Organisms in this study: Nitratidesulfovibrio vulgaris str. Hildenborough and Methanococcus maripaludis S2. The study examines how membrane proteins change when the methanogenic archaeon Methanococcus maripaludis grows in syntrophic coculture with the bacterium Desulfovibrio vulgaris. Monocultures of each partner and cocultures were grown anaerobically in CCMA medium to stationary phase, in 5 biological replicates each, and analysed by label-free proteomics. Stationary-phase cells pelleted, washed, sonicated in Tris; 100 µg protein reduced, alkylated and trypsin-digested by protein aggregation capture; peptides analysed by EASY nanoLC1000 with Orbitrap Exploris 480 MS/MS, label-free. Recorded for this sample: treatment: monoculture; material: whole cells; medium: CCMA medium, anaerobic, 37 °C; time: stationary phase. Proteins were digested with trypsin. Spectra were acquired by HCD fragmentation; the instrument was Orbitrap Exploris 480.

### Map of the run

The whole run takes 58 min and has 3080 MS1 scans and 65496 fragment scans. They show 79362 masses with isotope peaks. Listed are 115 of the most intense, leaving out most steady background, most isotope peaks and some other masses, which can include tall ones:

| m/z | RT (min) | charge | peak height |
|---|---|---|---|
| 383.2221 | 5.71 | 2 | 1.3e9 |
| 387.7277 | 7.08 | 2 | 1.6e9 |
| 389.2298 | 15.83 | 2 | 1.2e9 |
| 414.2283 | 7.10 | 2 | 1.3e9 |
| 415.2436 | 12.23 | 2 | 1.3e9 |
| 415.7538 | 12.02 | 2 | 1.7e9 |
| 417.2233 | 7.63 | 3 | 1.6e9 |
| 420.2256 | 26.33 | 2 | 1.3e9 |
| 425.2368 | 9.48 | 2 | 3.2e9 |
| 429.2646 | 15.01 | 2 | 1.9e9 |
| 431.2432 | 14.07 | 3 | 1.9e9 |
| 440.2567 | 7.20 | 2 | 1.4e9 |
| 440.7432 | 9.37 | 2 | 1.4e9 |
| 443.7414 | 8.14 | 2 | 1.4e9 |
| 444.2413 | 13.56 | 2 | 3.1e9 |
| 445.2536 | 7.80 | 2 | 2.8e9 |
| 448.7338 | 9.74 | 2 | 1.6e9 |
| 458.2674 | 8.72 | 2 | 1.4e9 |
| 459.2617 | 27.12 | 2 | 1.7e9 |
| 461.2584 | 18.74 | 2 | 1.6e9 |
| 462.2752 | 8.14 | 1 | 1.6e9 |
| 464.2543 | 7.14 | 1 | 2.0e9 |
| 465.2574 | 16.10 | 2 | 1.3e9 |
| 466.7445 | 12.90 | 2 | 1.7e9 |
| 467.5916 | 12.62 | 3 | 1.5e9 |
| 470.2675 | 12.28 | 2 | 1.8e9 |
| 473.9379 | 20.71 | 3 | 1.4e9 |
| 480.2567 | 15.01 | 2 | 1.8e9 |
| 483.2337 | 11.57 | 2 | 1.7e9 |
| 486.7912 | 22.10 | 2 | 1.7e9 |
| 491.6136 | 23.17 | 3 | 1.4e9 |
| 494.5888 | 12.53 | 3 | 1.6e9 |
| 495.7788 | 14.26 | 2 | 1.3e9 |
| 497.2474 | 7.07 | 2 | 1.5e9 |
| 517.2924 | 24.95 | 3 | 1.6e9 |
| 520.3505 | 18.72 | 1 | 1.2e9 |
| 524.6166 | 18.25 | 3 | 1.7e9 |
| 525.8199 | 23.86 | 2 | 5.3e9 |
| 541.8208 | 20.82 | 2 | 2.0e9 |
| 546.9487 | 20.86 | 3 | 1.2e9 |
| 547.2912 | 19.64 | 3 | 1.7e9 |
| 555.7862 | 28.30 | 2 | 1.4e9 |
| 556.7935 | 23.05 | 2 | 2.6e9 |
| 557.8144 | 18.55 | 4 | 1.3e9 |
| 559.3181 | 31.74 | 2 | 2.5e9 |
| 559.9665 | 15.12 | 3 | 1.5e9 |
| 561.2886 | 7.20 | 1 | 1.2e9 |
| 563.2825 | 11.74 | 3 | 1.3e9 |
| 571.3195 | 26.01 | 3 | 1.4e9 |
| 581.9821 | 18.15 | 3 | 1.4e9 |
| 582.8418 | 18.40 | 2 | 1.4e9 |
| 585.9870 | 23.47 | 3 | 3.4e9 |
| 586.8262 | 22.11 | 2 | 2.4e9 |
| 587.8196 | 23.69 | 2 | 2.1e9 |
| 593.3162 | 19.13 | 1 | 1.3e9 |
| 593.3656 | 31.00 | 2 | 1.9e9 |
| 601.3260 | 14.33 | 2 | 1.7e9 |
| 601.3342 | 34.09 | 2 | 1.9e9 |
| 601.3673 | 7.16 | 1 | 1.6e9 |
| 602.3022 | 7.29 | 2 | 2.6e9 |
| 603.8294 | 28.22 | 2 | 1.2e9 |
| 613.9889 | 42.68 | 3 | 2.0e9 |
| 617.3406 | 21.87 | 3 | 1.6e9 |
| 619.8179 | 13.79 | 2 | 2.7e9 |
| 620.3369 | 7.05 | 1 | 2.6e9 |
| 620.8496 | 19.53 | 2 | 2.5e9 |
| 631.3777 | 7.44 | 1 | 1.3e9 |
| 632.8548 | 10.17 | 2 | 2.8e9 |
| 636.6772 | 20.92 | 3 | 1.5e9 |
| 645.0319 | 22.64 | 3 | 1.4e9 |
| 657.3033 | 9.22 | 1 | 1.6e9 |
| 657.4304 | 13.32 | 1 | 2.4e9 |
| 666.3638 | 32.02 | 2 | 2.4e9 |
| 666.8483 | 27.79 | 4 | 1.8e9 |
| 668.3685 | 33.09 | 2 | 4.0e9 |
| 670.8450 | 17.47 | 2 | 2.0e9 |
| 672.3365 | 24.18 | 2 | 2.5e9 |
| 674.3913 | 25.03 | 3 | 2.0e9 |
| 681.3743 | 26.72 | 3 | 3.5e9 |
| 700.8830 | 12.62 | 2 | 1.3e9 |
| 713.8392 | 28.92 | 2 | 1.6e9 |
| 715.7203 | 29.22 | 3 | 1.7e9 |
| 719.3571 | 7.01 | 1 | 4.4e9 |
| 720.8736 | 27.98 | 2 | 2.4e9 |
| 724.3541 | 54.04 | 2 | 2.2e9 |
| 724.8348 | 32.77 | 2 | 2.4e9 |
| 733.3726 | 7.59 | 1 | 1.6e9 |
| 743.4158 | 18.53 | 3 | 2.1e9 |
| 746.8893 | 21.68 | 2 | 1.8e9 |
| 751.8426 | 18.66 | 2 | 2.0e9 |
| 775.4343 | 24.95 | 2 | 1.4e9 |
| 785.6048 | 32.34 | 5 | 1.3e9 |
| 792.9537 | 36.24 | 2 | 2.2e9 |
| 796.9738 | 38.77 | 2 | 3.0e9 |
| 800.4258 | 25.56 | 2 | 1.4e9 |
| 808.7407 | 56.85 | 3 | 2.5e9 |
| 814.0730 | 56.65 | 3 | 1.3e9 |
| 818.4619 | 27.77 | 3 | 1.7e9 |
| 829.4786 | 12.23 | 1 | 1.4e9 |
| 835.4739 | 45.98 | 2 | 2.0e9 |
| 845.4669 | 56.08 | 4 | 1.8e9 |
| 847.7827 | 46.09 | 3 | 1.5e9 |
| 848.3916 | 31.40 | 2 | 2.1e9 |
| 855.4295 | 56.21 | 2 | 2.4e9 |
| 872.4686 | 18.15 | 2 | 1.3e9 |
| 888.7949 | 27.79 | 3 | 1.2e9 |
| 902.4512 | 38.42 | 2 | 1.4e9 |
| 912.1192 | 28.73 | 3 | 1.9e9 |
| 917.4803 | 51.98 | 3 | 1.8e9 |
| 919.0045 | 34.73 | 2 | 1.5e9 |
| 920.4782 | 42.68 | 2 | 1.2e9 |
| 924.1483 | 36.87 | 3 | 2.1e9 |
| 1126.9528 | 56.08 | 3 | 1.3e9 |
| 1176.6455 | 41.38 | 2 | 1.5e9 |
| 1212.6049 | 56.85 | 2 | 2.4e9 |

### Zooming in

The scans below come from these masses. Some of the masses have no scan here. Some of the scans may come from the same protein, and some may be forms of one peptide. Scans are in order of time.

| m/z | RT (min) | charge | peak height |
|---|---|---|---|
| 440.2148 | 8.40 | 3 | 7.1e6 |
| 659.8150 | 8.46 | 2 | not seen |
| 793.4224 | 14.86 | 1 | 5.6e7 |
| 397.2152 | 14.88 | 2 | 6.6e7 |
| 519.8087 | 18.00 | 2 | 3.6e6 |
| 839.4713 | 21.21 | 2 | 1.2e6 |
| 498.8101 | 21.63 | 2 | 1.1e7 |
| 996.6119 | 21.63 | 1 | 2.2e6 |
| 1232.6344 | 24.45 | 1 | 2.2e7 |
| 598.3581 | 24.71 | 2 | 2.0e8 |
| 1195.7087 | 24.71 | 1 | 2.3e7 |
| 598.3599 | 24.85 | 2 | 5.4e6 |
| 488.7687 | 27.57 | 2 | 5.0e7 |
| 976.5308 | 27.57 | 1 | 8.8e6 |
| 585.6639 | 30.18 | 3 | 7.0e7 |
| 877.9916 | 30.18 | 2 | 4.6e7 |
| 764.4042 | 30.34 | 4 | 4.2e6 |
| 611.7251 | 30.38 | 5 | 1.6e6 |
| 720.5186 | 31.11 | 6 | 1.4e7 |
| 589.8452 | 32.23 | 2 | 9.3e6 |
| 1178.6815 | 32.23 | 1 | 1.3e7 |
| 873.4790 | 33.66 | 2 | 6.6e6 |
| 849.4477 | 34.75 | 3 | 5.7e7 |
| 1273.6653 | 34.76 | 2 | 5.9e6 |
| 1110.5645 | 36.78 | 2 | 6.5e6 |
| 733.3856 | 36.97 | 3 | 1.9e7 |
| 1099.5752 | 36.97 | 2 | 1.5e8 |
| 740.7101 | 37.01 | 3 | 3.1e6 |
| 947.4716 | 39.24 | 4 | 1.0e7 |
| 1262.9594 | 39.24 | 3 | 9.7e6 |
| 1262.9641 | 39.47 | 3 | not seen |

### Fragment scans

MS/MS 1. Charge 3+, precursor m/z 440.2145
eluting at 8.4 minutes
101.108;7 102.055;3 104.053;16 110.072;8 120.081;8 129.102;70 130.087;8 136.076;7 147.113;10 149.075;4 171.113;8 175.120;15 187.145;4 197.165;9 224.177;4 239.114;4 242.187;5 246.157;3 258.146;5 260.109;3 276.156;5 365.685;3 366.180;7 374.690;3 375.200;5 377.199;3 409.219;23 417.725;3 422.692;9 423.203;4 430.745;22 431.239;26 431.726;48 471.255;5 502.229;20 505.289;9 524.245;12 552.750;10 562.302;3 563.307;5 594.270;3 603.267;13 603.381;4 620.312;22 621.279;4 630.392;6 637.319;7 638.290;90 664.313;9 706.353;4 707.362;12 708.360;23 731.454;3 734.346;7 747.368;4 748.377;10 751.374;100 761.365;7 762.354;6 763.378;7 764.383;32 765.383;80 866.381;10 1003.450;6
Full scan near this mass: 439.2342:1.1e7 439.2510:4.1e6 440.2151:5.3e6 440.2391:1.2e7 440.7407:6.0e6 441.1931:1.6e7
Top candidate: ITTHDNPTYEK
ID confidence: 0.99
From: Alanine dehydrogenase (ald, Q6LX40)
Fragment ions: 101.108 [immonium K], 102.055 [immonium E], 110.072 [immonium H], 129.102 [y1-H2O], 130.087 [y1-NH3], 136.076 [immonium Y], 147.113 [y1], 187.145 [a2], 258.146 [y2-H2O], 276.156 [y2], 502.229 [y8++], 552.750 [y9++], 594.270 [y10-H2O++], 603.267 [y10++], 637.319 [y5], 664.313 [b6-H2O], 734.346 [y6-NH3], 751.374 [y6], 761.365 [b7-H2O], 762.354 [b7-NH3], 866.381 [y7], 1003.450 [y8]

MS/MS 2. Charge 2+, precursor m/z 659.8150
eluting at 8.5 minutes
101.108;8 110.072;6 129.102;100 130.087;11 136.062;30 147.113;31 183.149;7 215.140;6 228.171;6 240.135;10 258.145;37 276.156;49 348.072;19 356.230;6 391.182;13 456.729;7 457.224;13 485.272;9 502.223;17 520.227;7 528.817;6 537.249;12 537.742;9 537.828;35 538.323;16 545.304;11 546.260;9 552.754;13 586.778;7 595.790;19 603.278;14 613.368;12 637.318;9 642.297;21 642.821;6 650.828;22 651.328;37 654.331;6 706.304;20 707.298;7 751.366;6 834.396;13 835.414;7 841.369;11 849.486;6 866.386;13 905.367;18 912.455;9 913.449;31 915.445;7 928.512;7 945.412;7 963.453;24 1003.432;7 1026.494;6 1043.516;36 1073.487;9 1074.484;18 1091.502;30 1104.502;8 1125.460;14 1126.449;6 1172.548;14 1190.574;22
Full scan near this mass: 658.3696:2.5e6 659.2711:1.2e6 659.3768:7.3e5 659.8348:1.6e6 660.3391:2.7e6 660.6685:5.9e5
Same neutral mass as scan 1, at another charge and at about the same time. Recurring here: that scan's y2, y5, y6, y7, y8, y8++, y9++ and y10++.
Top candidate: ITTHDNPTYEK
ID confidence: 0.90
From: Alanine dehydrogenase (ald, Q6LX40)
Fragment ions: 101.108 [immonium K], 110.072 [immonium H], 129.102 [y1-H2O], 130.087 [y1-NH3], 147.113 [y1], 215.140 [b2], 258.145 [y2-H2O], 276.156 [y2], 502.223 [y8++], 552.754 [y9++], 603.278 [y10++], 637.318 [y5], 751.366 [y6], 866.386 [y7], 1003.432 [y8], 1104.502 [y9]
Likely also present: KVQEKWEDEK [z=2] - 228.171 [b2], 356.230 [b3], 391.182 [y3], 485.272 [b4], 520.227 [y4], 613.368 [b5], 706.304 [y5], 834.396 [y6], 1043.516 [b8], 1091.502 [y8], 1190.574 [y9]

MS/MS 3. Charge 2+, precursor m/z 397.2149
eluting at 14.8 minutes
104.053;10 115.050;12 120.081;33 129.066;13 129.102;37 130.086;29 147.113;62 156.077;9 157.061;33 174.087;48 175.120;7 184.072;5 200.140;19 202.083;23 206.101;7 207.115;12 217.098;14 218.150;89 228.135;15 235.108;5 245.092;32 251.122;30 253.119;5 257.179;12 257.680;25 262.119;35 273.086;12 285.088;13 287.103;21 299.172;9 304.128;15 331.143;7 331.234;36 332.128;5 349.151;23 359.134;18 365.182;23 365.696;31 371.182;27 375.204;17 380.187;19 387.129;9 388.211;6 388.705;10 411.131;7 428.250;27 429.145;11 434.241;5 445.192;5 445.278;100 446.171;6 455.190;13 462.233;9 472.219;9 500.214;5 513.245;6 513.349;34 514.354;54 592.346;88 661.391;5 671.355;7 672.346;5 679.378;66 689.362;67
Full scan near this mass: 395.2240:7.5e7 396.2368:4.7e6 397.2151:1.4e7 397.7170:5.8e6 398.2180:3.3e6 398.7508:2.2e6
Top candidate: NSFNIAK
ID confidence: 0.99
From: Alanine dehydrogenase (ald, Q6LX40)
Fragment ions: 120.081 [immonium F], 129.102 [y1-H2O], 130.086 [y1-NH3], 147.113 [y1], 174.087 [a2], 184.072 [b2-H2O], 200.140 [y2-H2O], 202.083 [b2], 207.115 [internal-SF-CO], 217.098 [internal-SF-H2O], 218.150 [y2], 228.135 [internal-NI], 235.108 [internal-SF], 262.119 [internal-FN], 299.172 [internal-NIA], 331.143 [b3-H2O], 331.234 [y3], 332.128 [b3-NH3], 349.151 [b3], 375.204 [internal-FNI], 388.211 [p-H2O++], 388.705 [p-NH3++], 428.250 [y4-NH3], 445.278 [y4], 446.171 [b4-NH3], 462.233 [internal-SFNI], 592.346 [y5], 679.378 [y6]

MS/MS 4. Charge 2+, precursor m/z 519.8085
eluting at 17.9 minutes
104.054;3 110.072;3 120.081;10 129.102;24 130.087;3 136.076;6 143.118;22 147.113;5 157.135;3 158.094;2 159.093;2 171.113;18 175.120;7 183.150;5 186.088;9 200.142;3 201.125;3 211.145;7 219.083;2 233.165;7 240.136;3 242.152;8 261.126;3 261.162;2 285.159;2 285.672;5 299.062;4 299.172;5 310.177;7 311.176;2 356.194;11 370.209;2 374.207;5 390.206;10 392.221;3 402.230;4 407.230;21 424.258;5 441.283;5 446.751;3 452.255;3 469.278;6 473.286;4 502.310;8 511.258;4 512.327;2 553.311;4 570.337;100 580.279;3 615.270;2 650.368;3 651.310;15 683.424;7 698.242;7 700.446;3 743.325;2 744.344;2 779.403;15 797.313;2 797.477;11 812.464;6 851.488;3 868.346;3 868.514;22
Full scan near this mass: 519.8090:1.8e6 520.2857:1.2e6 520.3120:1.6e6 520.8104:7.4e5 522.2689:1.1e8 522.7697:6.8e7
Top candidate: AVANIPGAVAR
ID confidence: 0.99
From: Alanine dehydrogenase (ald, Q6LX40)
Fragment ions: 143.118 [a2], 158.094 [y1-NH3], 171.113 [b2], 175.120 [y1], 183.150 [internal-IP-CO], 186.088 [internal-AN], 211.145 [internal-IP], 242.152 [b3], 285.159 [internal-VAN], 285.672 [y6++], 299.172 [internal-ANI], 356.194 [b4], 441.283 [a5], 452.255 [b5-NH3], 469.278 [b5], 473.286 [y5], 553.311 [y6-NH3], 570.337 [y6], 683.424 [y7], 797.477 [y8], 851.488 [y9-NH3], 868.514 [y9]

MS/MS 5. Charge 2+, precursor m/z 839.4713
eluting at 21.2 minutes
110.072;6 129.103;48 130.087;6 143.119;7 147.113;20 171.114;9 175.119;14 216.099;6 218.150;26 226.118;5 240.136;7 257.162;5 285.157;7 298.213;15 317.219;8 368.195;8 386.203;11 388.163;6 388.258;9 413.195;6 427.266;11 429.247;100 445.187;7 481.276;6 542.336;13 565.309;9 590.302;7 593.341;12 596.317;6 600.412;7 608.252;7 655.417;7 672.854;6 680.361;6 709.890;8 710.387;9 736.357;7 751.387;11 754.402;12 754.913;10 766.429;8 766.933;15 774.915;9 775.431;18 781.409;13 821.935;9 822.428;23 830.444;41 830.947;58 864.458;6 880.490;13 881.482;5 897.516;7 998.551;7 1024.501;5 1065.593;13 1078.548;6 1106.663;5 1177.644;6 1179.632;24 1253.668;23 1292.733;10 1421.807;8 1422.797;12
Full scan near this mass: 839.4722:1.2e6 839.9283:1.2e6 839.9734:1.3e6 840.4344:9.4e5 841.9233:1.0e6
Top candidate: GLNTLNGKVTYEAVAK
ID confidence: 0.45
Lower-ranked matches: GLNTINGKVTYEAVAK (prob. 0.45)
From: Alanine dehydrogenase (ald, Q6LX40)
Fragment ions (top candidate): 129.103 [y1-H2O], 130.087 [y1-NH3], 143.119 [a2], 147.113 [y1], 171.114 [b2], 216.099 [internal-NT], 218.150 [y2], 257.162 [a3], 285.157 [b3], 317.219 [y3], 368.195 [b4-H2O], 386.203 [b4], 388.258 [y4], 481.276 [b5-H2O], 672.854 [b13-NH3++], 680.361 [y6], 754.402 [y14++], 781.409 [y7], 830.444 [p-H2O++], 830.947 [p-NH3++], 880.490 [y8], 897.516 [b9], 998.551 [b10], 1065.593 [y10], 1179.632 [y11], 1292.733 [y12]

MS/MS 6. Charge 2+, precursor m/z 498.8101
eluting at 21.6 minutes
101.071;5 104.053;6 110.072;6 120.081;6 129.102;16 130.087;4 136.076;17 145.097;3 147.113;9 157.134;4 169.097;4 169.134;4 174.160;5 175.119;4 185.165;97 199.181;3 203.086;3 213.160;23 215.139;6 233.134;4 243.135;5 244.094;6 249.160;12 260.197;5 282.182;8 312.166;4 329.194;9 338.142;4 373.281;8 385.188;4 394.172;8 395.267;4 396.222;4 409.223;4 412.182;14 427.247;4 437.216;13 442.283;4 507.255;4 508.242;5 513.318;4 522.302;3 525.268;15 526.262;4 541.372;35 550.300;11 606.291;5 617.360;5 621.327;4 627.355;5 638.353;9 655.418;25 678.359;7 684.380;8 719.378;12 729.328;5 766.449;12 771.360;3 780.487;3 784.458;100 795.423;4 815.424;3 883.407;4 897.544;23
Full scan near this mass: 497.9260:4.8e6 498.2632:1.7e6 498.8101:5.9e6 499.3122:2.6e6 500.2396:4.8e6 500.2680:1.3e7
Top candidate: VIENPALLK
ID confidence: 0.99
From: Alanine dehydrogenase (ald, Q6LX40)
Fragment ions: 129.102 [y1-H2O], 130.087 [y1-NH3], 147.113 [y1], 169.097 [internal-PA], 185.165 [a2], 213.160 [b2], 215.139 [internal-IE-CO], 243.135 [internal-IE], 244.094 [internal-EN], 260.197 [y2], 282.182 [internal-PAL], 373.281 [y3], 395.267 [internal-PALL], 396.222 [internal-NPAL], 412.182 [internal-ENPA], 541.372 [y5], 655.418 [y6], 766.449 [y7-H2O], 784.458 [y7], 897.544 [y8]

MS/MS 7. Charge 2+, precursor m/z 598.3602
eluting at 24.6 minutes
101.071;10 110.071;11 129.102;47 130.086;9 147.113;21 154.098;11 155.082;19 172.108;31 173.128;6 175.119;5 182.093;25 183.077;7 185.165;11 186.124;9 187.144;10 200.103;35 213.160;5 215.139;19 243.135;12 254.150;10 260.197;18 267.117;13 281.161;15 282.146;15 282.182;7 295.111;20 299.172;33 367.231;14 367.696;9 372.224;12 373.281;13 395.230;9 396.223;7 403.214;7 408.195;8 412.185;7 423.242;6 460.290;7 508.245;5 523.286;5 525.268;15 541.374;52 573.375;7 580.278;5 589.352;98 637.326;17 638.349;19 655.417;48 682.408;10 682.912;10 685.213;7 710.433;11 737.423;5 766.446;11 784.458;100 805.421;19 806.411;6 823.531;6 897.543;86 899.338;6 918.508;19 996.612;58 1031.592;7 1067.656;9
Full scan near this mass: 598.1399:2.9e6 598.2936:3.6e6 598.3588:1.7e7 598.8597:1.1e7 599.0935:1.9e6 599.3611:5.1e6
Compared with scan 6, this peptide measures about 199.10 Da heavier. The peaks in common include scan 6's y1, y2, y3, y5, y6, y7 and y8.
Top candidate: QAVIENPALLK
ID confidence: 0.99
From: Alanine dehydrogenase (ald, Q6LX40)
Fragment ions: 101.071 [a1], 129.102 [y1-H2O], 130.086 [y1-NH3], 147.113 [y1], 172.108 [a2], 182.093 [b2-H2O], 183.077 [b2-NH3], 185.165 [internal-VI-CO], 200.103 [b2], 213.160 [internal-VI], 215.139 [internal-IE-CO], 243.135 [internal-IE], 260.197 [y2], 281.161 [b3-H2O], 282.146 [b3-NH3], 282.182 [internal-PAL], 299.172 [b3], 373.281 [y3], 395.230 [b4-NH3], 396.223 [internal-NPAL], 412.185 [internal-ENPA], 523.286 [b5-H2O], 541.374 [y5], 589.352 [p-H2O++], 637.326 [b6-H2O], 655.417 [y6], 766.446 [y7-H2O], 784.458 [y7], 805.421 [b8-H2O], 806.411 [b8-NH3], 897.543 [y8], 918.508 [b9-H2O], 996.612 [y9], 1031.592 [b10-H2O], 1067.656 [y10]

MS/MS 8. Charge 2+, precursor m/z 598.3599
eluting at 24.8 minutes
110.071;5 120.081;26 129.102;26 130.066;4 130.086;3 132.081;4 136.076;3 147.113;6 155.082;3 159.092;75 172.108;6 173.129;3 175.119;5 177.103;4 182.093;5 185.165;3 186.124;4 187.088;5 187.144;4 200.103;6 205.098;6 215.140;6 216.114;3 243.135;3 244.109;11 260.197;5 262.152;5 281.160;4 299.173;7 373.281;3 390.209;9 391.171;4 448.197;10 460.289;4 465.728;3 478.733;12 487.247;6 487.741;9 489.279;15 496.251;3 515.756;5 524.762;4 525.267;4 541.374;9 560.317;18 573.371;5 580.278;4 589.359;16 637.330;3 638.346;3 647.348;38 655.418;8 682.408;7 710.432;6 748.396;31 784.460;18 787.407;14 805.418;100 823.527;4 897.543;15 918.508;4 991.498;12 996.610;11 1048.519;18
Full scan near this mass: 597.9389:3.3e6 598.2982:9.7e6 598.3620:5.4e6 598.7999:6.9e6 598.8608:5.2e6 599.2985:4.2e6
The same precursor as scan 7 and at about the same time. The peaks in common include that scan's y1, y2, y3, y5, y6, y7, y8 and y9.
Top candidate: QAVIENPALLK
ID confidence: 0.99
From: Alanine dehydrogenase (ald, Q6LX40)
Fragment ions: 129.102 [y1-H2O], 130.086 [y1-NH3], 147.113 [y1], 172.108 [a2], 182.093 [b2-H2O], 200.103 [b2], 260.197 [y2], 281.160 [b3-H2O], 299.173 [b3], 373.281 [y3], 541.374 [y5], 589.359 [p-H2O++], 637.330 [b6-H2O], 655.418 [y6], 784.460 [y7], 805.418 [b8-H2O], 897.543 [y8], 918.508 [b9-H2O], 996.610 [y9]
Likely also present: FGWGTSAVQSR [z=2] - 175.119 [y1], 205.098 [b2], 262.152 [y2], 390.209 [y3], 448.197 [b4], 489.279 [y4], 560.317 [y5], 647.348 [y6], 748.396 [y7], 991.498 [y9], 1048.519 [y10]

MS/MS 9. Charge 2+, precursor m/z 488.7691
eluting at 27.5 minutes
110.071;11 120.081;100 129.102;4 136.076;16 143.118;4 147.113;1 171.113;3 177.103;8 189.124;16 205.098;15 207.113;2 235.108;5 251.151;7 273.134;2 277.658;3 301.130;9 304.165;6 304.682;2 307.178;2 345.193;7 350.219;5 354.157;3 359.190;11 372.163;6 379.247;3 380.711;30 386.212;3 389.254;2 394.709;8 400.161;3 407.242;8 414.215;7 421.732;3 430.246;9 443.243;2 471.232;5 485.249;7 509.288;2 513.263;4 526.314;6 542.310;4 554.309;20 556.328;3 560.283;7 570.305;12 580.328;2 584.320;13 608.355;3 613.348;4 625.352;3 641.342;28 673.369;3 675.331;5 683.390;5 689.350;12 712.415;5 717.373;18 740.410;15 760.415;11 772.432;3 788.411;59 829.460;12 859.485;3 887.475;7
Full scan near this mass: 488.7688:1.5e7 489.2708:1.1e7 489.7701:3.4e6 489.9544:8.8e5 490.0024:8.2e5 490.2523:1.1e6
Top candidate: FGVIHYAVA
ID confidence: 0.99
From: Alanine dehydrogenase (ald, Q6LX40)
Fragment ions: 110.071 [immonium H], 120.081 [immonium F], 136.076 [immonium Y], 171.113 [y2-H2O], 177.103 [a2], 189.124 [y2], 205.098 [b2], 207.113 [internal-YA-CO], 235.108 [internal-YA], 251.151 [internal-IH], 273.134 [internal-HY-CO], 277.658 [b5++], 301.130 [internal-HY], 304.165 [b3], 350.219 [internal-VIH], 359.190 [b6++], 394.709 [b7++], 407.242 [internal-GVIH], 414.215 [internal-IHY], 471.232 [internal-HYAV], 485.249 [internal-IHYA], 526.314 [a5], 554.309 [b5], 560.283 [y5], 673.369 [y6], 717.373 [b6], 760.415 [a7], 772.432 [y7], 788.411 [b7], 829.460 [y8], 859.485 [a8], 887.475 [b8]

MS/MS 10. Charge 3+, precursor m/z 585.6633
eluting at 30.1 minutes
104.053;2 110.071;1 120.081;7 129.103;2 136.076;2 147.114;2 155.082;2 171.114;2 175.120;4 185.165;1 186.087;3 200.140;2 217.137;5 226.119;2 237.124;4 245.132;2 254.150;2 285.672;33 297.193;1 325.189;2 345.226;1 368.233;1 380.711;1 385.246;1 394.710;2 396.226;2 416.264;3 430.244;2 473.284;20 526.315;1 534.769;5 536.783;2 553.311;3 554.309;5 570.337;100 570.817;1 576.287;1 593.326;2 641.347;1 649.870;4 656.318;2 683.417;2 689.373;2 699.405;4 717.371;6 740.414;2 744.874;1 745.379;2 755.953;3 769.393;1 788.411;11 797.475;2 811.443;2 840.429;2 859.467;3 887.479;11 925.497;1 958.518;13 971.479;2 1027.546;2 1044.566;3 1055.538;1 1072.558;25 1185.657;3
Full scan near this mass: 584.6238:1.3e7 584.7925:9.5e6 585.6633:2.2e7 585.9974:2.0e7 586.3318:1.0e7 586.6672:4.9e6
Relative to scan 4, this peptide measures about 716.37 Da heavier. Shared peaks include scan 4's y1, y5, y6, y6++ and y7. Moved by the same mass: scan 4's b2 to 887.479 (b8 here), b3 to 958.518 (b9 here), b4 to 1072.558 (b10 here).
Top candidate: FGVIHYAVANIPGAVAR
ID confidence: 0.99
From: Alanine dehydrogenase (ald, Q6LX40)
Fragment ions: 110.071 [immonium H], 120.081 [immonium F], 136.076 [immonium Y], 155.082 [internal-PG], 171.114 [internal-AV], 175.120 [y1], 186.087 [internal-AN], 226.119 [internal-PGA], 285.672 [y6++], 325.189 [internal-NIP], 345.226 [y3], 394.710 [b7++], 396.226 [internal-ANIP], 416.264 [y4], 473.284 [y5], 526.315 [a5], 536.783 [b10++], 553.311 [y6-NH3], 554.309 [b5], 570.337 [y6], 593.326 [b11++], 683.417 [y7], 717.371 [b6], 788.411 [b7], 887.479 [b8], 958.518 [b9], 1044.566 [a10], 1055.538 [b10-NH3], 1072.558 [b10]

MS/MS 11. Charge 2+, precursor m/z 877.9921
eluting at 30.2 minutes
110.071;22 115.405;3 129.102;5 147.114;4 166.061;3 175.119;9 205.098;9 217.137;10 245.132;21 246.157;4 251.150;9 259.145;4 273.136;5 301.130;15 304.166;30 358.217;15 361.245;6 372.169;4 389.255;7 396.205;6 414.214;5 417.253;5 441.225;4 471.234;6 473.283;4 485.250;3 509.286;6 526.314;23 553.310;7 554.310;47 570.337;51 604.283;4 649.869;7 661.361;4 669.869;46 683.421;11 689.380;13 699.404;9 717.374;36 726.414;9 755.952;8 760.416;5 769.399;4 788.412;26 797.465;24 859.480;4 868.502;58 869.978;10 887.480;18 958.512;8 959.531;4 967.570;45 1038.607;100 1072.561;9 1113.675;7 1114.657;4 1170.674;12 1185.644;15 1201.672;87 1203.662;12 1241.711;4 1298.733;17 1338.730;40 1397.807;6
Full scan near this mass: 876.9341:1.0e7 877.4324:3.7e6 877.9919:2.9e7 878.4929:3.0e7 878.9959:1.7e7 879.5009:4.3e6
The same neutral mass as scan 10, at another charge and at about the same time. Shared peaks include scan 10's b7, b8, b9, b10, y1, y5, y6 and y7.
Top candidate: FGVIHYAVANIPGAVAR
ID confidence: 0.99
From: Alanine dehydrogenase (ald, Q6LX40)
Fragment ions: 110.071 [immonium H], 175.119 [y1], 205.098 [b2], 246.157 [y2], 251.150 [internal-IH], 273.136 [internal-HY-CO], 301.130 [internal-HY], 304.166 [b3], 372.169 [internal-HYA], 389.255 [a4], 414.214 [internal-IHY], 417.253 [b4], 471.234 [internal-HYAV], 473.283 [y5], 485.250 [internal-IHYA], 526.314 [a5], 553.310 [y6-NH3], 554.310 [b5], 570.337 [y6], 661.361 [b13-H2O++], 669.869 [y13++], 683.421 [y7], 689.380 [a6], 717.374 [b6], 726.414 [y14++], 760.416 [a7], 788.412 [b7], 797.465 [y8], 859.480 [a8], 868.502 [y9], 887.480 [b8], 958.512 [b9], 967.570 [y10], 1038.607 [y11], 1072.561 [b10], 1185.644 [b11], 1201.672 [y12], 1338.730 [y13]
Likely also present: MIIVGAGPGDKELITIK [z=2] - 147.114 [y1], 245.132 [b2], 358.217 [b3], 361.245 [y3], 1170.674 [y11], 1241.711 [y12], 1298.733 [y13], 1397.807 [y14]

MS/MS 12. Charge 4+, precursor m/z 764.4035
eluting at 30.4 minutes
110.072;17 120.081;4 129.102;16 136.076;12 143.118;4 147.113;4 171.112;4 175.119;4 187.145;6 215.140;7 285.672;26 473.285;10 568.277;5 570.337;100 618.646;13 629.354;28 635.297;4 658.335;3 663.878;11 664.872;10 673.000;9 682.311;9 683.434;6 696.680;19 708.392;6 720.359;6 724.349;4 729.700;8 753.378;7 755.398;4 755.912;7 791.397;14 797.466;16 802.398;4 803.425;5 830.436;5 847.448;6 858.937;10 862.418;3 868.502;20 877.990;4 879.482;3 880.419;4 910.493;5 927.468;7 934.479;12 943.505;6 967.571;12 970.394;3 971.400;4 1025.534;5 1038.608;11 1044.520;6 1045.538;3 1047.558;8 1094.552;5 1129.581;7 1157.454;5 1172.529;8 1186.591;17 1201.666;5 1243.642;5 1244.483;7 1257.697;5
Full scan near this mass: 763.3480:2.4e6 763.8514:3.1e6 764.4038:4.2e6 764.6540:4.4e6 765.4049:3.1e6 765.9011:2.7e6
Against scan 11, this peptide measures about 1299.62 Da heavier. Recurring here: that scan's y1, y5, y6, y8, y9, y10, y11 and y12.
Top candidate: ITTHDNPTYEKFGVIHYAVANIPGAVAR
ID confidence: 0.99
From: Alanine dehydrogenase (ald, Q6LX40)
Fragment ions: 110.072 [immonium H], 120.081 [immonium F], 136.076 [immonium Y], 143.118 [internal-AV-CO], 171.112 [internal-AV], 175.119 [y1], 187.145 [a2], 215.140 [b2], 285.672 [y6++], 473.285 [y5], 568.277 [b5], 570.337 [y6], 618.646 [b16+++], 673.000 [b17+++], 682.311 [b6], 696.680 [b18+++], 724.349 [b12++], 729.700 [b19+++], 753.378 [b20+++], 791.397 [b21+++], 797.466 [y8], 802.398 [b14++], 858.937 [b15++], 868.502 [y9], 877.990 [y17++], 880.419 [b8], 927.468 [b16++], 967.571 [y10], 1038.608 [y11], 1044.520 [b18++], 1172.529 [b10], 1186.591 [b21++], 1201.666 [y12]

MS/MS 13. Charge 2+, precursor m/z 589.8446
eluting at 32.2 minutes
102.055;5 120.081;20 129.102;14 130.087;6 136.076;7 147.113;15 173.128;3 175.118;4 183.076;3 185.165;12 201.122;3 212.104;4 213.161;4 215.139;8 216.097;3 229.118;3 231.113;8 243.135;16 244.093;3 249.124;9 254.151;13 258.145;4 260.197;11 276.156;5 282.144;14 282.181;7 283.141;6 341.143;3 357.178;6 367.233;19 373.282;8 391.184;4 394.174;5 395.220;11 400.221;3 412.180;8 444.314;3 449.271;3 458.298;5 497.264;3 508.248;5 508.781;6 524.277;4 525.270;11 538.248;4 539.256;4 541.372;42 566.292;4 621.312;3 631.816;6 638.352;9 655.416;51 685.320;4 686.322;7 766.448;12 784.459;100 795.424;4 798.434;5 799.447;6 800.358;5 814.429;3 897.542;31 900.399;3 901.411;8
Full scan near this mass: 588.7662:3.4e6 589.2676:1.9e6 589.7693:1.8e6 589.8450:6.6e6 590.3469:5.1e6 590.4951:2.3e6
Relative to scan 8, this peptide measures about 17.03 Da lighter. Recurring here: that scan's y1, y2, y3, y5, y6, y7 and y8. Shifted by that mass: scan 8's b2 to 183.076, b3 to 282.144.
Top candidate: (-17.03)-QAVIENPALLK
ID confidence: 0.99
From: Alanine dehydrogenase (ald, Q6LX40)
Fragment ions: 102.055 [immonium E], 129.102 [y1-H2O], 130.087 [y1-NH3], 147.113 [y1], 183.076 [b2], 185.165 [internal-VI-CO], 212.104 [internal-NP], 213.161 [internal-VI], 215.139 [internal-IE-CO], 216.097 [internal-EN-CO], 243.135 [internal-IE], 244.093 [internal-EN], 254.151 [a3], 260.197 [y2], 282.144 [b3], 282.181 [internal-PAL], 283.141 [internal-NPA], 357.178 [internal-IEN], 373.282 [y3], 444.314 [y4], 449.271 [y8++], 524.277 [b5], 541.372 [y5], 655.416 [y6], 766.448 [y7-H2O], 784.459 [y7], 897.542 [y8]

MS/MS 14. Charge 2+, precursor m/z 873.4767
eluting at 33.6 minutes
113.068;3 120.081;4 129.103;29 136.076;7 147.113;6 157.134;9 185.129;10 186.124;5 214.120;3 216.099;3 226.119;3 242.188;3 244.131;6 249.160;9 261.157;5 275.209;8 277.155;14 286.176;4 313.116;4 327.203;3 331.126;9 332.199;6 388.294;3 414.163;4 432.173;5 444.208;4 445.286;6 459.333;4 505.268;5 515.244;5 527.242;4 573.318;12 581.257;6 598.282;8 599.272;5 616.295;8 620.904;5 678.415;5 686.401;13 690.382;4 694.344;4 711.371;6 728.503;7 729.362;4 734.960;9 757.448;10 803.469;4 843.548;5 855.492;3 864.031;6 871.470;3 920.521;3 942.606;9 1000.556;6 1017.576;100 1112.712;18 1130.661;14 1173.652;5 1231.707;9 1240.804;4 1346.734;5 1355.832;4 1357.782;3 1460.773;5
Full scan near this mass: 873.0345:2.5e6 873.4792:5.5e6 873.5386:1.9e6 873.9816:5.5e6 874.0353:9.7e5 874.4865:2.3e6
Top candidate: ALTNDTLPYALQIANK
ID confidence: 0.99
From: Alanine dehydrogenase (ald, Q6LX40)
Fragment ions: 129.103 [y1-H2O], 136.076 [immonium Y], 147.113 [y1], 157.134 [a2], 185.129 [b2], 216.099 [internal-TN], 244.131 [y2-NH3], 261.157 [y2], 286.176 [b3], 313.116 [internal-TND-H2O], 331.126 [internal-TND], 432.173 [internal-TNDT], 444.208 [internal-LTND], 515.244 [b5], 598.282 [b6-H2O], 599.272 [b6-NH3], 616.295 [b6], 711.371 [b7-H2O], 757.448 [y7], 920.521 [y8], 1000.556 [y9-NH3], 1017.576 [y9], 1130.661 [y10], 1231.707 [y11], 1346.734 [y12], 1460.773 [y13]

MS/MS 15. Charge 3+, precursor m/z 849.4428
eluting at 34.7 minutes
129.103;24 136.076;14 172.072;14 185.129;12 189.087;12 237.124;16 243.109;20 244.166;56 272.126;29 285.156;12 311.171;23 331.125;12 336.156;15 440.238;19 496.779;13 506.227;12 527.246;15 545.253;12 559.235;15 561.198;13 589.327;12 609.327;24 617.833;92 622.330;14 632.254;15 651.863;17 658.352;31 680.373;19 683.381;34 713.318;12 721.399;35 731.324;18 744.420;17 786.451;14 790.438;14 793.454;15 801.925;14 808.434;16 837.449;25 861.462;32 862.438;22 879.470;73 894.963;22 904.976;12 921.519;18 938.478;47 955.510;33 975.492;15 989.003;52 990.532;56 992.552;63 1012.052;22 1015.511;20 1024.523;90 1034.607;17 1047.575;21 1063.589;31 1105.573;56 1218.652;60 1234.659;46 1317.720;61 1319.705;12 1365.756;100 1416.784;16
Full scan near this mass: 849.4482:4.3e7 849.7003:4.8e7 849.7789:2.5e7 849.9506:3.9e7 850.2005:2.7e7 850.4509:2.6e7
Top candidate: TSTYALTNDTLPYALQIANKGYK
ID confidence: 0.99
From: Alanine dehydrogenase (ald, Q6LX40)
Fragment ions: 129.103 [y1-H2O], 136.076 [immonium Y], 189.087 [b2], 272.126 [b3-H2O], 331.125 [internal-TND], 336.156 [internal-TYA], 506.227 [b5-H2O], 609.327 [y5], 680.373 [y6], 683.381 [y12++], 790.438 [y14++], 793.454 [y7], 904.976 [y16++], 921.519 [y8], 955.510 [y17++], 1012.052 [y18++], 1034.607 [y9], 1047.575 [y19++], 1365.756 [y12]

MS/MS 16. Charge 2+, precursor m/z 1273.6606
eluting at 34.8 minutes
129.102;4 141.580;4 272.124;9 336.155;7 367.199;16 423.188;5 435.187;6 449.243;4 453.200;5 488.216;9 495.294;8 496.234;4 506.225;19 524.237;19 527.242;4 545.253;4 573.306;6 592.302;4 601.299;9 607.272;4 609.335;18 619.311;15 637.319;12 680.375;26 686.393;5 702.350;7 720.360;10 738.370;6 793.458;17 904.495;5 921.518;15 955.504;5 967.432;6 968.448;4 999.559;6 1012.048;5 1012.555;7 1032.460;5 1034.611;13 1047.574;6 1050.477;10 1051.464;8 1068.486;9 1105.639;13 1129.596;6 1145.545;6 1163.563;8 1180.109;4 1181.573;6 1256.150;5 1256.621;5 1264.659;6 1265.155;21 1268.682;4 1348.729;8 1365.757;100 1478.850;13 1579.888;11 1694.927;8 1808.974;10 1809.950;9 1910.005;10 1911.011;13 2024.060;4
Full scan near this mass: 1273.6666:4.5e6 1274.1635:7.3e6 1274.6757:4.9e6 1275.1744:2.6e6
Same neutral mass as scan 15, at another charge and at about the same time. Recurring here: that scan's y6, y7, y8, y9, y12, y17++, y18++ and y19++.
Top candidate: TSTYALTNDTLPYALQIANKGYK
ID confidence: 0.99
From: Alanine dehydrogenase (ald, Q6LX40)
Fragment ions: 129.102 [y1-H2O], 272.124 [b3-H2O], 336.155 [internal-TYA], 367.199 [y3], 423.188 [internal-STYA], 435.187 [b4-H2O], 449.243 [internal-TYAL], 453.200 [b4], 495.294 [y4], 506.225 [b5-H2O], 524.237 [b5], 573.306 [internal-PYALQ], 609.335 [y5], 619.311 [b6-H2O], 637.319 [b6], 680.375 [y6], 686.393 [internal-PYALQI], 720.360 [b7-H2O], 738.370 [b7], 793.458 [y7], 904.495 [y8-NH3], 921.518 [y8], 955.504 [y17++], 967.432 [b9], 1012.048 [y18++], 1012.555 [y18++ M+1], 1034.611 [y9], 1047.574 [y19++], 1050.477 [b10-H2O], 1051.464 [b10-NH3], 1068.486 [b10], 1105.639 [y10], 1163.563 [b11-H2O], 1181.573 [b11], 1264.659 [p-H2O++], 1265.155 [p-NH3++], 1348.729 [y12-NH3], 1365.757 [y12], 1478.850 [y13], 1579.888 [y14], 1694.927 [y15], 1808.974 [y16], 1910.005 [y17], 1911.011 [y17 M+1]

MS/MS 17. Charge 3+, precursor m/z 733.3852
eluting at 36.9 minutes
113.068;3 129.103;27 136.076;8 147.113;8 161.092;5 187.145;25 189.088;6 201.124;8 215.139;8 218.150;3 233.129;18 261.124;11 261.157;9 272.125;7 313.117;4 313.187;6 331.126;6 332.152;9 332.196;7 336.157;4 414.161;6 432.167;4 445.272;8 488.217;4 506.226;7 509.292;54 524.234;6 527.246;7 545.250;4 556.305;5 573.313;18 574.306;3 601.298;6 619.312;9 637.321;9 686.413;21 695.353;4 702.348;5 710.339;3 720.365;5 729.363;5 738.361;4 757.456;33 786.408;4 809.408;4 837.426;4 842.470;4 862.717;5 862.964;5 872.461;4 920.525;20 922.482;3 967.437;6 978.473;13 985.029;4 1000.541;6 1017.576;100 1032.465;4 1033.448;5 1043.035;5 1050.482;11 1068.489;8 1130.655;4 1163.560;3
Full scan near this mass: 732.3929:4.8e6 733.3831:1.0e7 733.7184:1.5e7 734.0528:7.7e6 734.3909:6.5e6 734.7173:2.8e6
Relative to scan 15, this peptide measures about 348.17 Da lighter. The peaks in common include scan 15's b2. Shifted by that mass, divided by the ion's charge: that scan's y5 to 261.157 (y2 here), y6 to 332.196 (y3 here), y7 to 445.272 (y4 here), y12 to 1017.576 (y9 here), y12++ to 509.292 (y9++ here).
Top candidate: TSTYALTNDTLPYALQIANK
ID confidence: 0.99
From: Alanine dehydrogenase (ald, Q6LX40)
Fragment ions: 129.103 [y1-H2O], 136.076 [immonium Y], 147.113 [y1], 161.092 [a2], 187.145 [internal-LT-CO], 189.088 [b2], 215.139 [internal-LT], 233.129 [internal-PY-CO], 261.124 [internal-PY], 261.157 [y2], 272.125 [b3-H2O], 313.117 [internal-TND-H2O], 313.187 [internal-ALQ], 331.126 [internal-TND], 332.196 [y3], 336.157 [internal-TYA], 445.272 [y4], 506.226 [b5-H2O], 509.292 [y9++], 524.234 [b5], 556.305 [y5-NH3], 619.312 [b6-H2O], 637.321 [b6], 686.413 [y6], 720.365 [b7-H2O], 738.361 [b7], 757.456 [y7], 920.525 [y8], 967.437 [b9], 1000.541 [y9-NH3], 1017.576 [y9], 1050.482 [b10-H2O], 1068.489 [b10], 1130.655 [y10], 1163.560 [b11-H2O]

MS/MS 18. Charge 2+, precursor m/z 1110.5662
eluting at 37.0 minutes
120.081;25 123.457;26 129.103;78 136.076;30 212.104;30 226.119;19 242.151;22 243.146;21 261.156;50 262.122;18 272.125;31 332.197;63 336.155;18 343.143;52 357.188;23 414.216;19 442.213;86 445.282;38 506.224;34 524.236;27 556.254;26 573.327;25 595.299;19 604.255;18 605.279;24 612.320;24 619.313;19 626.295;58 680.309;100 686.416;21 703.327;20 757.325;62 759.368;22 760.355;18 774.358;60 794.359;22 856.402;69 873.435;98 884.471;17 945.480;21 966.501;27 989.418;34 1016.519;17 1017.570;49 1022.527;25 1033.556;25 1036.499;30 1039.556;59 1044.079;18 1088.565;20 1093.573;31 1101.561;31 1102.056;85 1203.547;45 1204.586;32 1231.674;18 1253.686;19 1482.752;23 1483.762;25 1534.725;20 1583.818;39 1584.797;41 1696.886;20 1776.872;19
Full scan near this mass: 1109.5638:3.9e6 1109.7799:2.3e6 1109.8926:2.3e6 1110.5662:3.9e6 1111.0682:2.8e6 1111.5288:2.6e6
Compared with scan 17, the neutral mass is about 21.98 Da heavier. The peaks in common include that scan's b5, y2, y3, y4, y6 and y9. Shifted by that mass: scan 17's b9 to 989.418.
Top candidate: TSTYALTNDTLPYALQIANK and a sodium ion in place of a proton (+21.982 Da), position not fixed by the fragments
ID confidence: 0.90
From: Alanine dehydrogenase (ald, Q6LX40)
Fragment ions: 129.103 [y1-H2O], 136.076 [immonium Y], 243.146 [y2-H2O], 261.156 [y2], 272.125 [b3-H2O], 332.197 [y3], 336.155 [internal-TYA], 445.282 [y4], 506.224 [b5-H2O], 524.236 [b5], 573.327 [y5], 619.313 [b6-H2O], 686.416 [y6], 884.471 [y16++], 989.418 [b9], 1016.519 [y18++], 1017.570 [y9], 1101.561 [p-H2O++], 1102.056 [p-NH3++], 1203.547 [b11], 1482.752 [y13], 1483.762 [y13 M+1], 1534.725 [b14], 1583.818 [y14], 1696.886 [y15]

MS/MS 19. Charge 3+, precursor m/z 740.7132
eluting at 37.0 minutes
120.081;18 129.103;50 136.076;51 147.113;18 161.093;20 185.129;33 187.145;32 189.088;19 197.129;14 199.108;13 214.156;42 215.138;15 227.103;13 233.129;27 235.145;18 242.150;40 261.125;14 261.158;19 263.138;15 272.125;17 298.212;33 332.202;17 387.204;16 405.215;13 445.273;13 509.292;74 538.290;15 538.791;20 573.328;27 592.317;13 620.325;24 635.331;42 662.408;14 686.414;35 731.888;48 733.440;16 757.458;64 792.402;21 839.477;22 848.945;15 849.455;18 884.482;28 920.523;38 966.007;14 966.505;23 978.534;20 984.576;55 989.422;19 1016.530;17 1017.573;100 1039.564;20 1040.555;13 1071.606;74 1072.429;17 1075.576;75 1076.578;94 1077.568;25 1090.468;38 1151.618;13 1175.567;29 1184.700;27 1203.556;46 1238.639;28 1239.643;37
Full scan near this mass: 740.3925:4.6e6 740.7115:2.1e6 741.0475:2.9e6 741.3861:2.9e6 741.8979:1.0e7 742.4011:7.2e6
The same neutral mass as scan 18, at another charge and at about the same time. Recurring here: that scan's b11, y2, y4, y5, y6, y9, y16++ and y18++.
Top candidate: TSTYALTNDTLPYALQIANK, carrying a sodium ion in place of a proton (+21.982 Da) at an undetermined site
ID confidence: 0.90
From: Alanine dehydrogenase (ald, Q6LX40)
Fragment ions: 129.103 [y1-H2O], 136.076 [immonium Y], 147.113 [y1], 161.093 [a2], 189.088 [b2], 261.158 [y2], 272.125 [b3-H2O], 445.273 [y4], 509.292 [y9++], 573.328 [y5], 686.414 [y6], 757.458 [y7], 792.402 [y14++], 848.945 [y15++], 849.455 [y15++ M+1], 884.482 [y16++], 920.523 [y8], 966.007 [y17++], 966.505 [y17++ M+1], 989.422 [b9], 1016.530 [y18++], 1017.573 [y9], 1090.468 [b10], 1175.567 [a11], 1203.556 [b11]

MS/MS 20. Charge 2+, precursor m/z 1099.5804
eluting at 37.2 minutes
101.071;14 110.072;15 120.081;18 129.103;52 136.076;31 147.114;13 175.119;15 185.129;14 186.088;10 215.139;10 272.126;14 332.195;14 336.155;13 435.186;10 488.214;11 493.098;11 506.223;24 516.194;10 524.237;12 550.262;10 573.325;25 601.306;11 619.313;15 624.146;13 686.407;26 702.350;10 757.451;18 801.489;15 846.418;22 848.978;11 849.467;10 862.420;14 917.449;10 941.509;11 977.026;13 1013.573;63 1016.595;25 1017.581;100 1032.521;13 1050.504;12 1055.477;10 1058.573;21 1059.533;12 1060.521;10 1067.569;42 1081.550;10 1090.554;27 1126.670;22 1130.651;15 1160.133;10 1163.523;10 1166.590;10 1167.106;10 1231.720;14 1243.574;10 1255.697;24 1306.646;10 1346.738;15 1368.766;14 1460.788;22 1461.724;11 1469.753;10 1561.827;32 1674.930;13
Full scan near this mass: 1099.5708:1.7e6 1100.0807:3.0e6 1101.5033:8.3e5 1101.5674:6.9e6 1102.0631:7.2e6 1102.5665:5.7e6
The same neutral mass as scan 17, at another charge and at about the same time. Recurring here: scan 17's b5, y1, y3, y6, y7, y9 and y10.
Top candidate: TSTYALTNDTLPYALQIANK
ID confidence: 0.99
From: Alanine dehydrogenase (ald, Q6LX40)
Fragment ions: 101.071 [immonium Q], 129.103 [y1-H2O], 136.076 [immonium Y], 147.114 [y1], 272.126 [b3-H2O], 332.195 [y3], 336.155 [internal-TYA], 435.186 [b4-H2O], 506.223 [b5-H2O], 524.237 [b5], 573.325 [y5], 619.313 [b6-H2O], 686.407 [y6], 757.451 [y7], 1017.581 [y9], 1090.554 [p-H2O++], 1130.651 [y10], 1231.720 [y11], 1346.738 [y12], 1460.788 [y13], 1561.827 [y14], 1674.930 [y15]

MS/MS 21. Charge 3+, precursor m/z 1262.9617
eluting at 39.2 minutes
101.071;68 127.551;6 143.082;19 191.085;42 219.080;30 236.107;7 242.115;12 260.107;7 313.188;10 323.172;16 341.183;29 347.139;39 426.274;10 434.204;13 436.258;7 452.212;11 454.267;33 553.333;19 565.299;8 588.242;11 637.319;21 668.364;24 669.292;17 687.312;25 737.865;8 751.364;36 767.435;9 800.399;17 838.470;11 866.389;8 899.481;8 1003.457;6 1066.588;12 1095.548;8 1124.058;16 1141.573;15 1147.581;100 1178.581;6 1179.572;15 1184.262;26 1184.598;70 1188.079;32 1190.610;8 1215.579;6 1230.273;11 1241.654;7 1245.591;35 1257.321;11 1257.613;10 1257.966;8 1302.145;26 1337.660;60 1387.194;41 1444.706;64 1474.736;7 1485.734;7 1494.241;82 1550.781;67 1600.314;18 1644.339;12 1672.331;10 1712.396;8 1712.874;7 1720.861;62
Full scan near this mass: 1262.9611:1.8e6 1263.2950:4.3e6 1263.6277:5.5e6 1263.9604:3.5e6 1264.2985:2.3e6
Compared with scan 1, this peptide measures about 2468.24 Da heavier. The peaks in common include that scan's y5, y6, y7 and y8.
Top candidate: SMQPGSVIVDVAIDQGGSIETIDRITTHDNPTYEK
ID confidence: 0.99
From: Alanine dehydrogenase (ald, Q6LX40)
Fragment ions: 101.071 [immonium Q], 191.085 [a2], 219.080 [b2], 242.115 [internal-PGS], 260.107 [internal-MQ], 341.183 [internal-PGSV], 347.139 [b3], 454.267 [internal-PGSVI], 553.333 [internal-PGSVIV], 588.242 [b6], 637.319 [y5], 687.312 [b7], 737.865 [y12++], 751.364 [y6], 800.399 [b8], 866.389 [y7], 899.481 [b9], 1003.457 [y8], 1095.548 [y19++], 1124.058 [y20++], 1147.581 [y32+++], 1179.572 [y21-NH3++], 1184.598 [b12], 1188.079 [y21++], 1245.591 [y22++], 1302.145 [y23++], 1337.660 [y24++], 1387.194 [y25++], 1444.706 [y26++], 1474.736 [y12], 1485.734 [y27-NH3++], 1494.241 [y27++], 1550.781 [y28++], 1600.314 [y29++], 1672.331 [y31++], 1720.861 [y32++]

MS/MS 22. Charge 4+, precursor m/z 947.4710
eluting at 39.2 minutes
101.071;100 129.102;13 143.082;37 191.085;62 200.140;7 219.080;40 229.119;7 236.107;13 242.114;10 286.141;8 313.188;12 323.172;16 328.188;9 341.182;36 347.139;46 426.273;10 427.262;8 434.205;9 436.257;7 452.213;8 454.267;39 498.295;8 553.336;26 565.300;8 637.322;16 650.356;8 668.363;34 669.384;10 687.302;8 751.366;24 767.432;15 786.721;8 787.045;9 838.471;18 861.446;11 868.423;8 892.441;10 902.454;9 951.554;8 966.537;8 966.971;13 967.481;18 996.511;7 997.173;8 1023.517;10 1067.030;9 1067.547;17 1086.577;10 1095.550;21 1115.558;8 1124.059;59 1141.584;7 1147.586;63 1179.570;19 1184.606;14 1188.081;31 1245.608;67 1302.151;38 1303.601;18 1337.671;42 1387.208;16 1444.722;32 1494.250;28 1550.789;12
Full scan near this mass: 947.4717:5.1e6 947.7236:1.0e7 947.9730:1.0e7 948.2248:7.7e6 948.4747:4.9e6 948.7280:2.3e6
Same neutral mass as scan 21, at another charge and at about the same time. Recurring here: that scan's y22++, y23++, y24++, y25++, y26++, y27++, y28++ and y32+++.
Top candidate: SMQPGSVIVDVAIDQGGSIETIDRITTHDNPTYEK
ID confidence: 0.99
From: Alanine dehydrogenase (ald, Q6LX40)
Fragment ions: 101.071 [immonium Q], 129.102 [y1-H2O], 191.085 [a2], 219.080 [b2], 229.119 [internal-ID], 242.114 [internal-PGS], 286.141 [internal-DVA], 328.188 [internal-IVD], 341.182 [internal-PGSV], 347.139 [b3], 454.267 [internal-PGSVI], 553.336 [internal-PGSVIV], 637.322 [y5], 687.302 [b7], 751.366 [y6], 868.423 [y23+++], 902.454 [y15++], 966.971 [y16++], 967.481 [y16++ M+1], 996.511 [y27+++], 1023.517 [y17++], 1067.030 [y18++], 1095.550 [y19++], 1115.558 [y20-NH3++], 1124.059 [y20++], 1147.586 [y32+++], 1179.570 [y21-NH3++], 1184.606 [b12], 1188.081 [y21++], 1245.608 [y22++], 1302.151 [y23++], 1337.671 [y24++], 1387.208 [y25++], 1444.722 [y26++], 1494.250 [y27++], 1550.789 [y28++]

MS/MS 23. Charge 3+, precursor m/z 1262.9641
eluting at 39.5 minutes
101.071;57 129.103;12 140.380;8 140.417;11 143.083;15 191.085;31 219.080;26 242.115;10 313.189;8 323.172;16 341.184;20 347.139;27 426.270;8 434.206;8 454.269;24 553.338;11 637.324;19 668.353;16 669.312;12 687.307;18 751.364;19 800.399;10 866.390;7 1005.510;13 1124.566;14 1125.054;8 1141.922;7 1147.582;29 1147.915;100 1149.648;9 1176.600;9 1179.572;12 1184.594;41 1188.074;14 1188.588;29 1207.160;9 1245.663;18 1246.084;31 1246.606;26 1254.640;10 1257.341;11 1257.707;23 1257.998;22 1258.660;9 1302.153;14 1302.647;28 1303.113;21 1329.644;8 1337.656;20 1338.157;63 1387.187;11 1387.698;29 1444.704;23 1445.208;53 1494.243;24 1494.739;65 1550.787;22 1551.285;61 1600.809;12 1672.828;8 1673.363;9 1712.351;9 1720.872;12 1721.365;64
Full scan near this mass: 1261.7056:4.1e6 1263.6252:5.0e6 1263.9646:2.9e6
Same precursor as scan 21 and at about the same time. Shared peaks include scan 21's y23++, y24++, y25++, y26++, y27++, y28++, y32++ and y32+++.
Top candidate: SMQPGSVIVDVAIDQGGSIETIDRITTHDNPTYEK
ID confidence: 0.90
From: Alanine dehydrogenase (ald, Q6LX40)
Fragment ions: 101.071 [immonium Q], 129.103 [y1-H2O], 191.085 [a2], 219.080 [b2], 242.115 [internal-PGS], 341.184 [internal-PGSV], 347.139 [b3], 454.269 [internal-PGSVI], 553.338 [internal-PGSVIV], 637.324 [y5], 669.312 [b7-H2O], 687.307 [b7], 751.364 [y6], 800.399 [b8], 866.390 [y7], 1147.582 [y32+++], 1147.915 [y32+++ M+1], 1179.572 [y21-NH3++], 1184.594 [b12], 1188.074 [y21++], 1302.153 [y23++], 1302.647 [y23++ M+1], 1337.656 [y24++], 1387.187 [y25++], 1387.698 [y25++ M+1], 1444.704 [y26++], 1445.208 [y26++ M+1], 1494.243 [y27++], 1494.739 [y27++ M+1], 1550.787 [y28++], 1551.285 [y28++ M+1], 1712.351 [y32-NH3++], 1720.872 [y32++]

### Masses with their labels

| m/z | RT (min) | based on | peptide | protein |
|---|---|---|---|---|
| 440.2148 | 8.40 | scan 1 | ITTHDNPTYEK | ald |
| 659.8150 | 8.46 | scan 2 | ITTHDNPTYEK | ald |
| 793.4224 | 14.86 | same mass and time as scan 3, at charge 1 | NSFNIAK | ald |
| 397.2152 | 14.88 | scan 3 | NSFNIAK | ald |
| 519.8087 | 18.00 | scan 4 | AVANIPGAVAR | ald |
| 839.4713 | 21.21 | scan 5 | GLNTLNGKVTYEAVAK (I or L uncertain) | ald |
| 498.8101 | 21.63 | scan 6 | VIENPALLK | ald |
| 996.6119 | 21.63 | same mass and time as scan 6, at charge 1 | VIENPALLK | ald |
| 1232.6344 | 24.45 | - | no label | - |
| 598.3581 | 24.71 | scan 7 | QAVIENPALLK | ald |
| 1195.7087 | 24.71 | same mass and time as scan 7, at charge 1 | QAVIENPALLK | ald |
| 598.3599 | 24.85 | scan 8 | QAVIENPALLK | ald |
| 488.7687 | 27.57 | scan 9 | FGVIHYAVA | ald |
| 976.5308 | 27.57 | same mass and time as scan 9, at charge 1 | FGVIHYAVA | ald |
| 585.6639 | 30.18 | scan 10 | FGVIHYAVANIPGAVAR | ald |
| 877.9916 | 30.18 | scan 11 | FGVIHYAVANIPGAVAR | ald |
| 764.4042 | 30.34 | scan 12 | ITTHDNPTYEKFGVIHYAVANIPGAVAR | ald |
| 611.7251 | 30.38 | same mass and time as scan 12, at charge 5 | ITTHDNPTYEKFGVIHYAVANIPGAVAR | ald |
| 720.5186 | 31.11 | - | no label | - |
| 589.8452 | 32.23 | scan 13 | (-17.03)-QAVIENPALLK | ald |
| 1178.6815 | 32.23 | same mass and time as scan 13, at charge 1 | (-17.03)-QAVIENPALLK | ald |
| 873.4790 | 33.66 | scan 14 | ALTNDTLPYALQIANK | ald |
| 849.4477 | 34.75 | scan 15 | TSTYALTNDTLPYALQIANKGYK | ald |
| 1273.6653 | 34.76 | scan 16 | TSTYALTNDTLPYALQIANKGYK | ald |
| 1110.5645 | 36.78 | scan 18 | TSTYALTNDTLPYALQIANK plus a sodium ion in place of a proton (+21.982 Da), site not determined | ald |
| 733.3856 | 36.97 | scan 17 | TSTYALTNDTLPYALQIANK | ald |
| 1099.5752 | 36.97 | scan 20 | TSTYALTNDTLPYALQIANK | ald |
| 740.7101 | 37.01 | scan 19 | TSTYALTNDTLPYALQIANK plus a sodium ion in place of a proton (+21.982 Da), site not determined | ald |
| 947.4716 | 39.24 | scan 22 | SMQPGSVIVDVAIDQGGSIETIDRITTHDNPTYEK | ald |
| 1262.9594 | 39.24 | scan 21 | SMQPGSVIVDVAIDQGGSIETIDRITTHDNPTYEK | ald |
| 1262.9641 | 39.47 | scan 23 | SMQPGSVIVDVAIDQGGSIETIDRITTHDNPTYEK | ald |

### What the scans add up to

- Scans 1, 2, 3, 4, 5, 6, 7, 8, 9, 10, 11, 12, 13, 14, 15, 16, 17, 18, 19, 20, 21, 22 and 23: 13 peptides of Alanine dehydrogenase (ald, Q6LX40). These scans cover residues 221-227 and 257-358 of its 373 residues.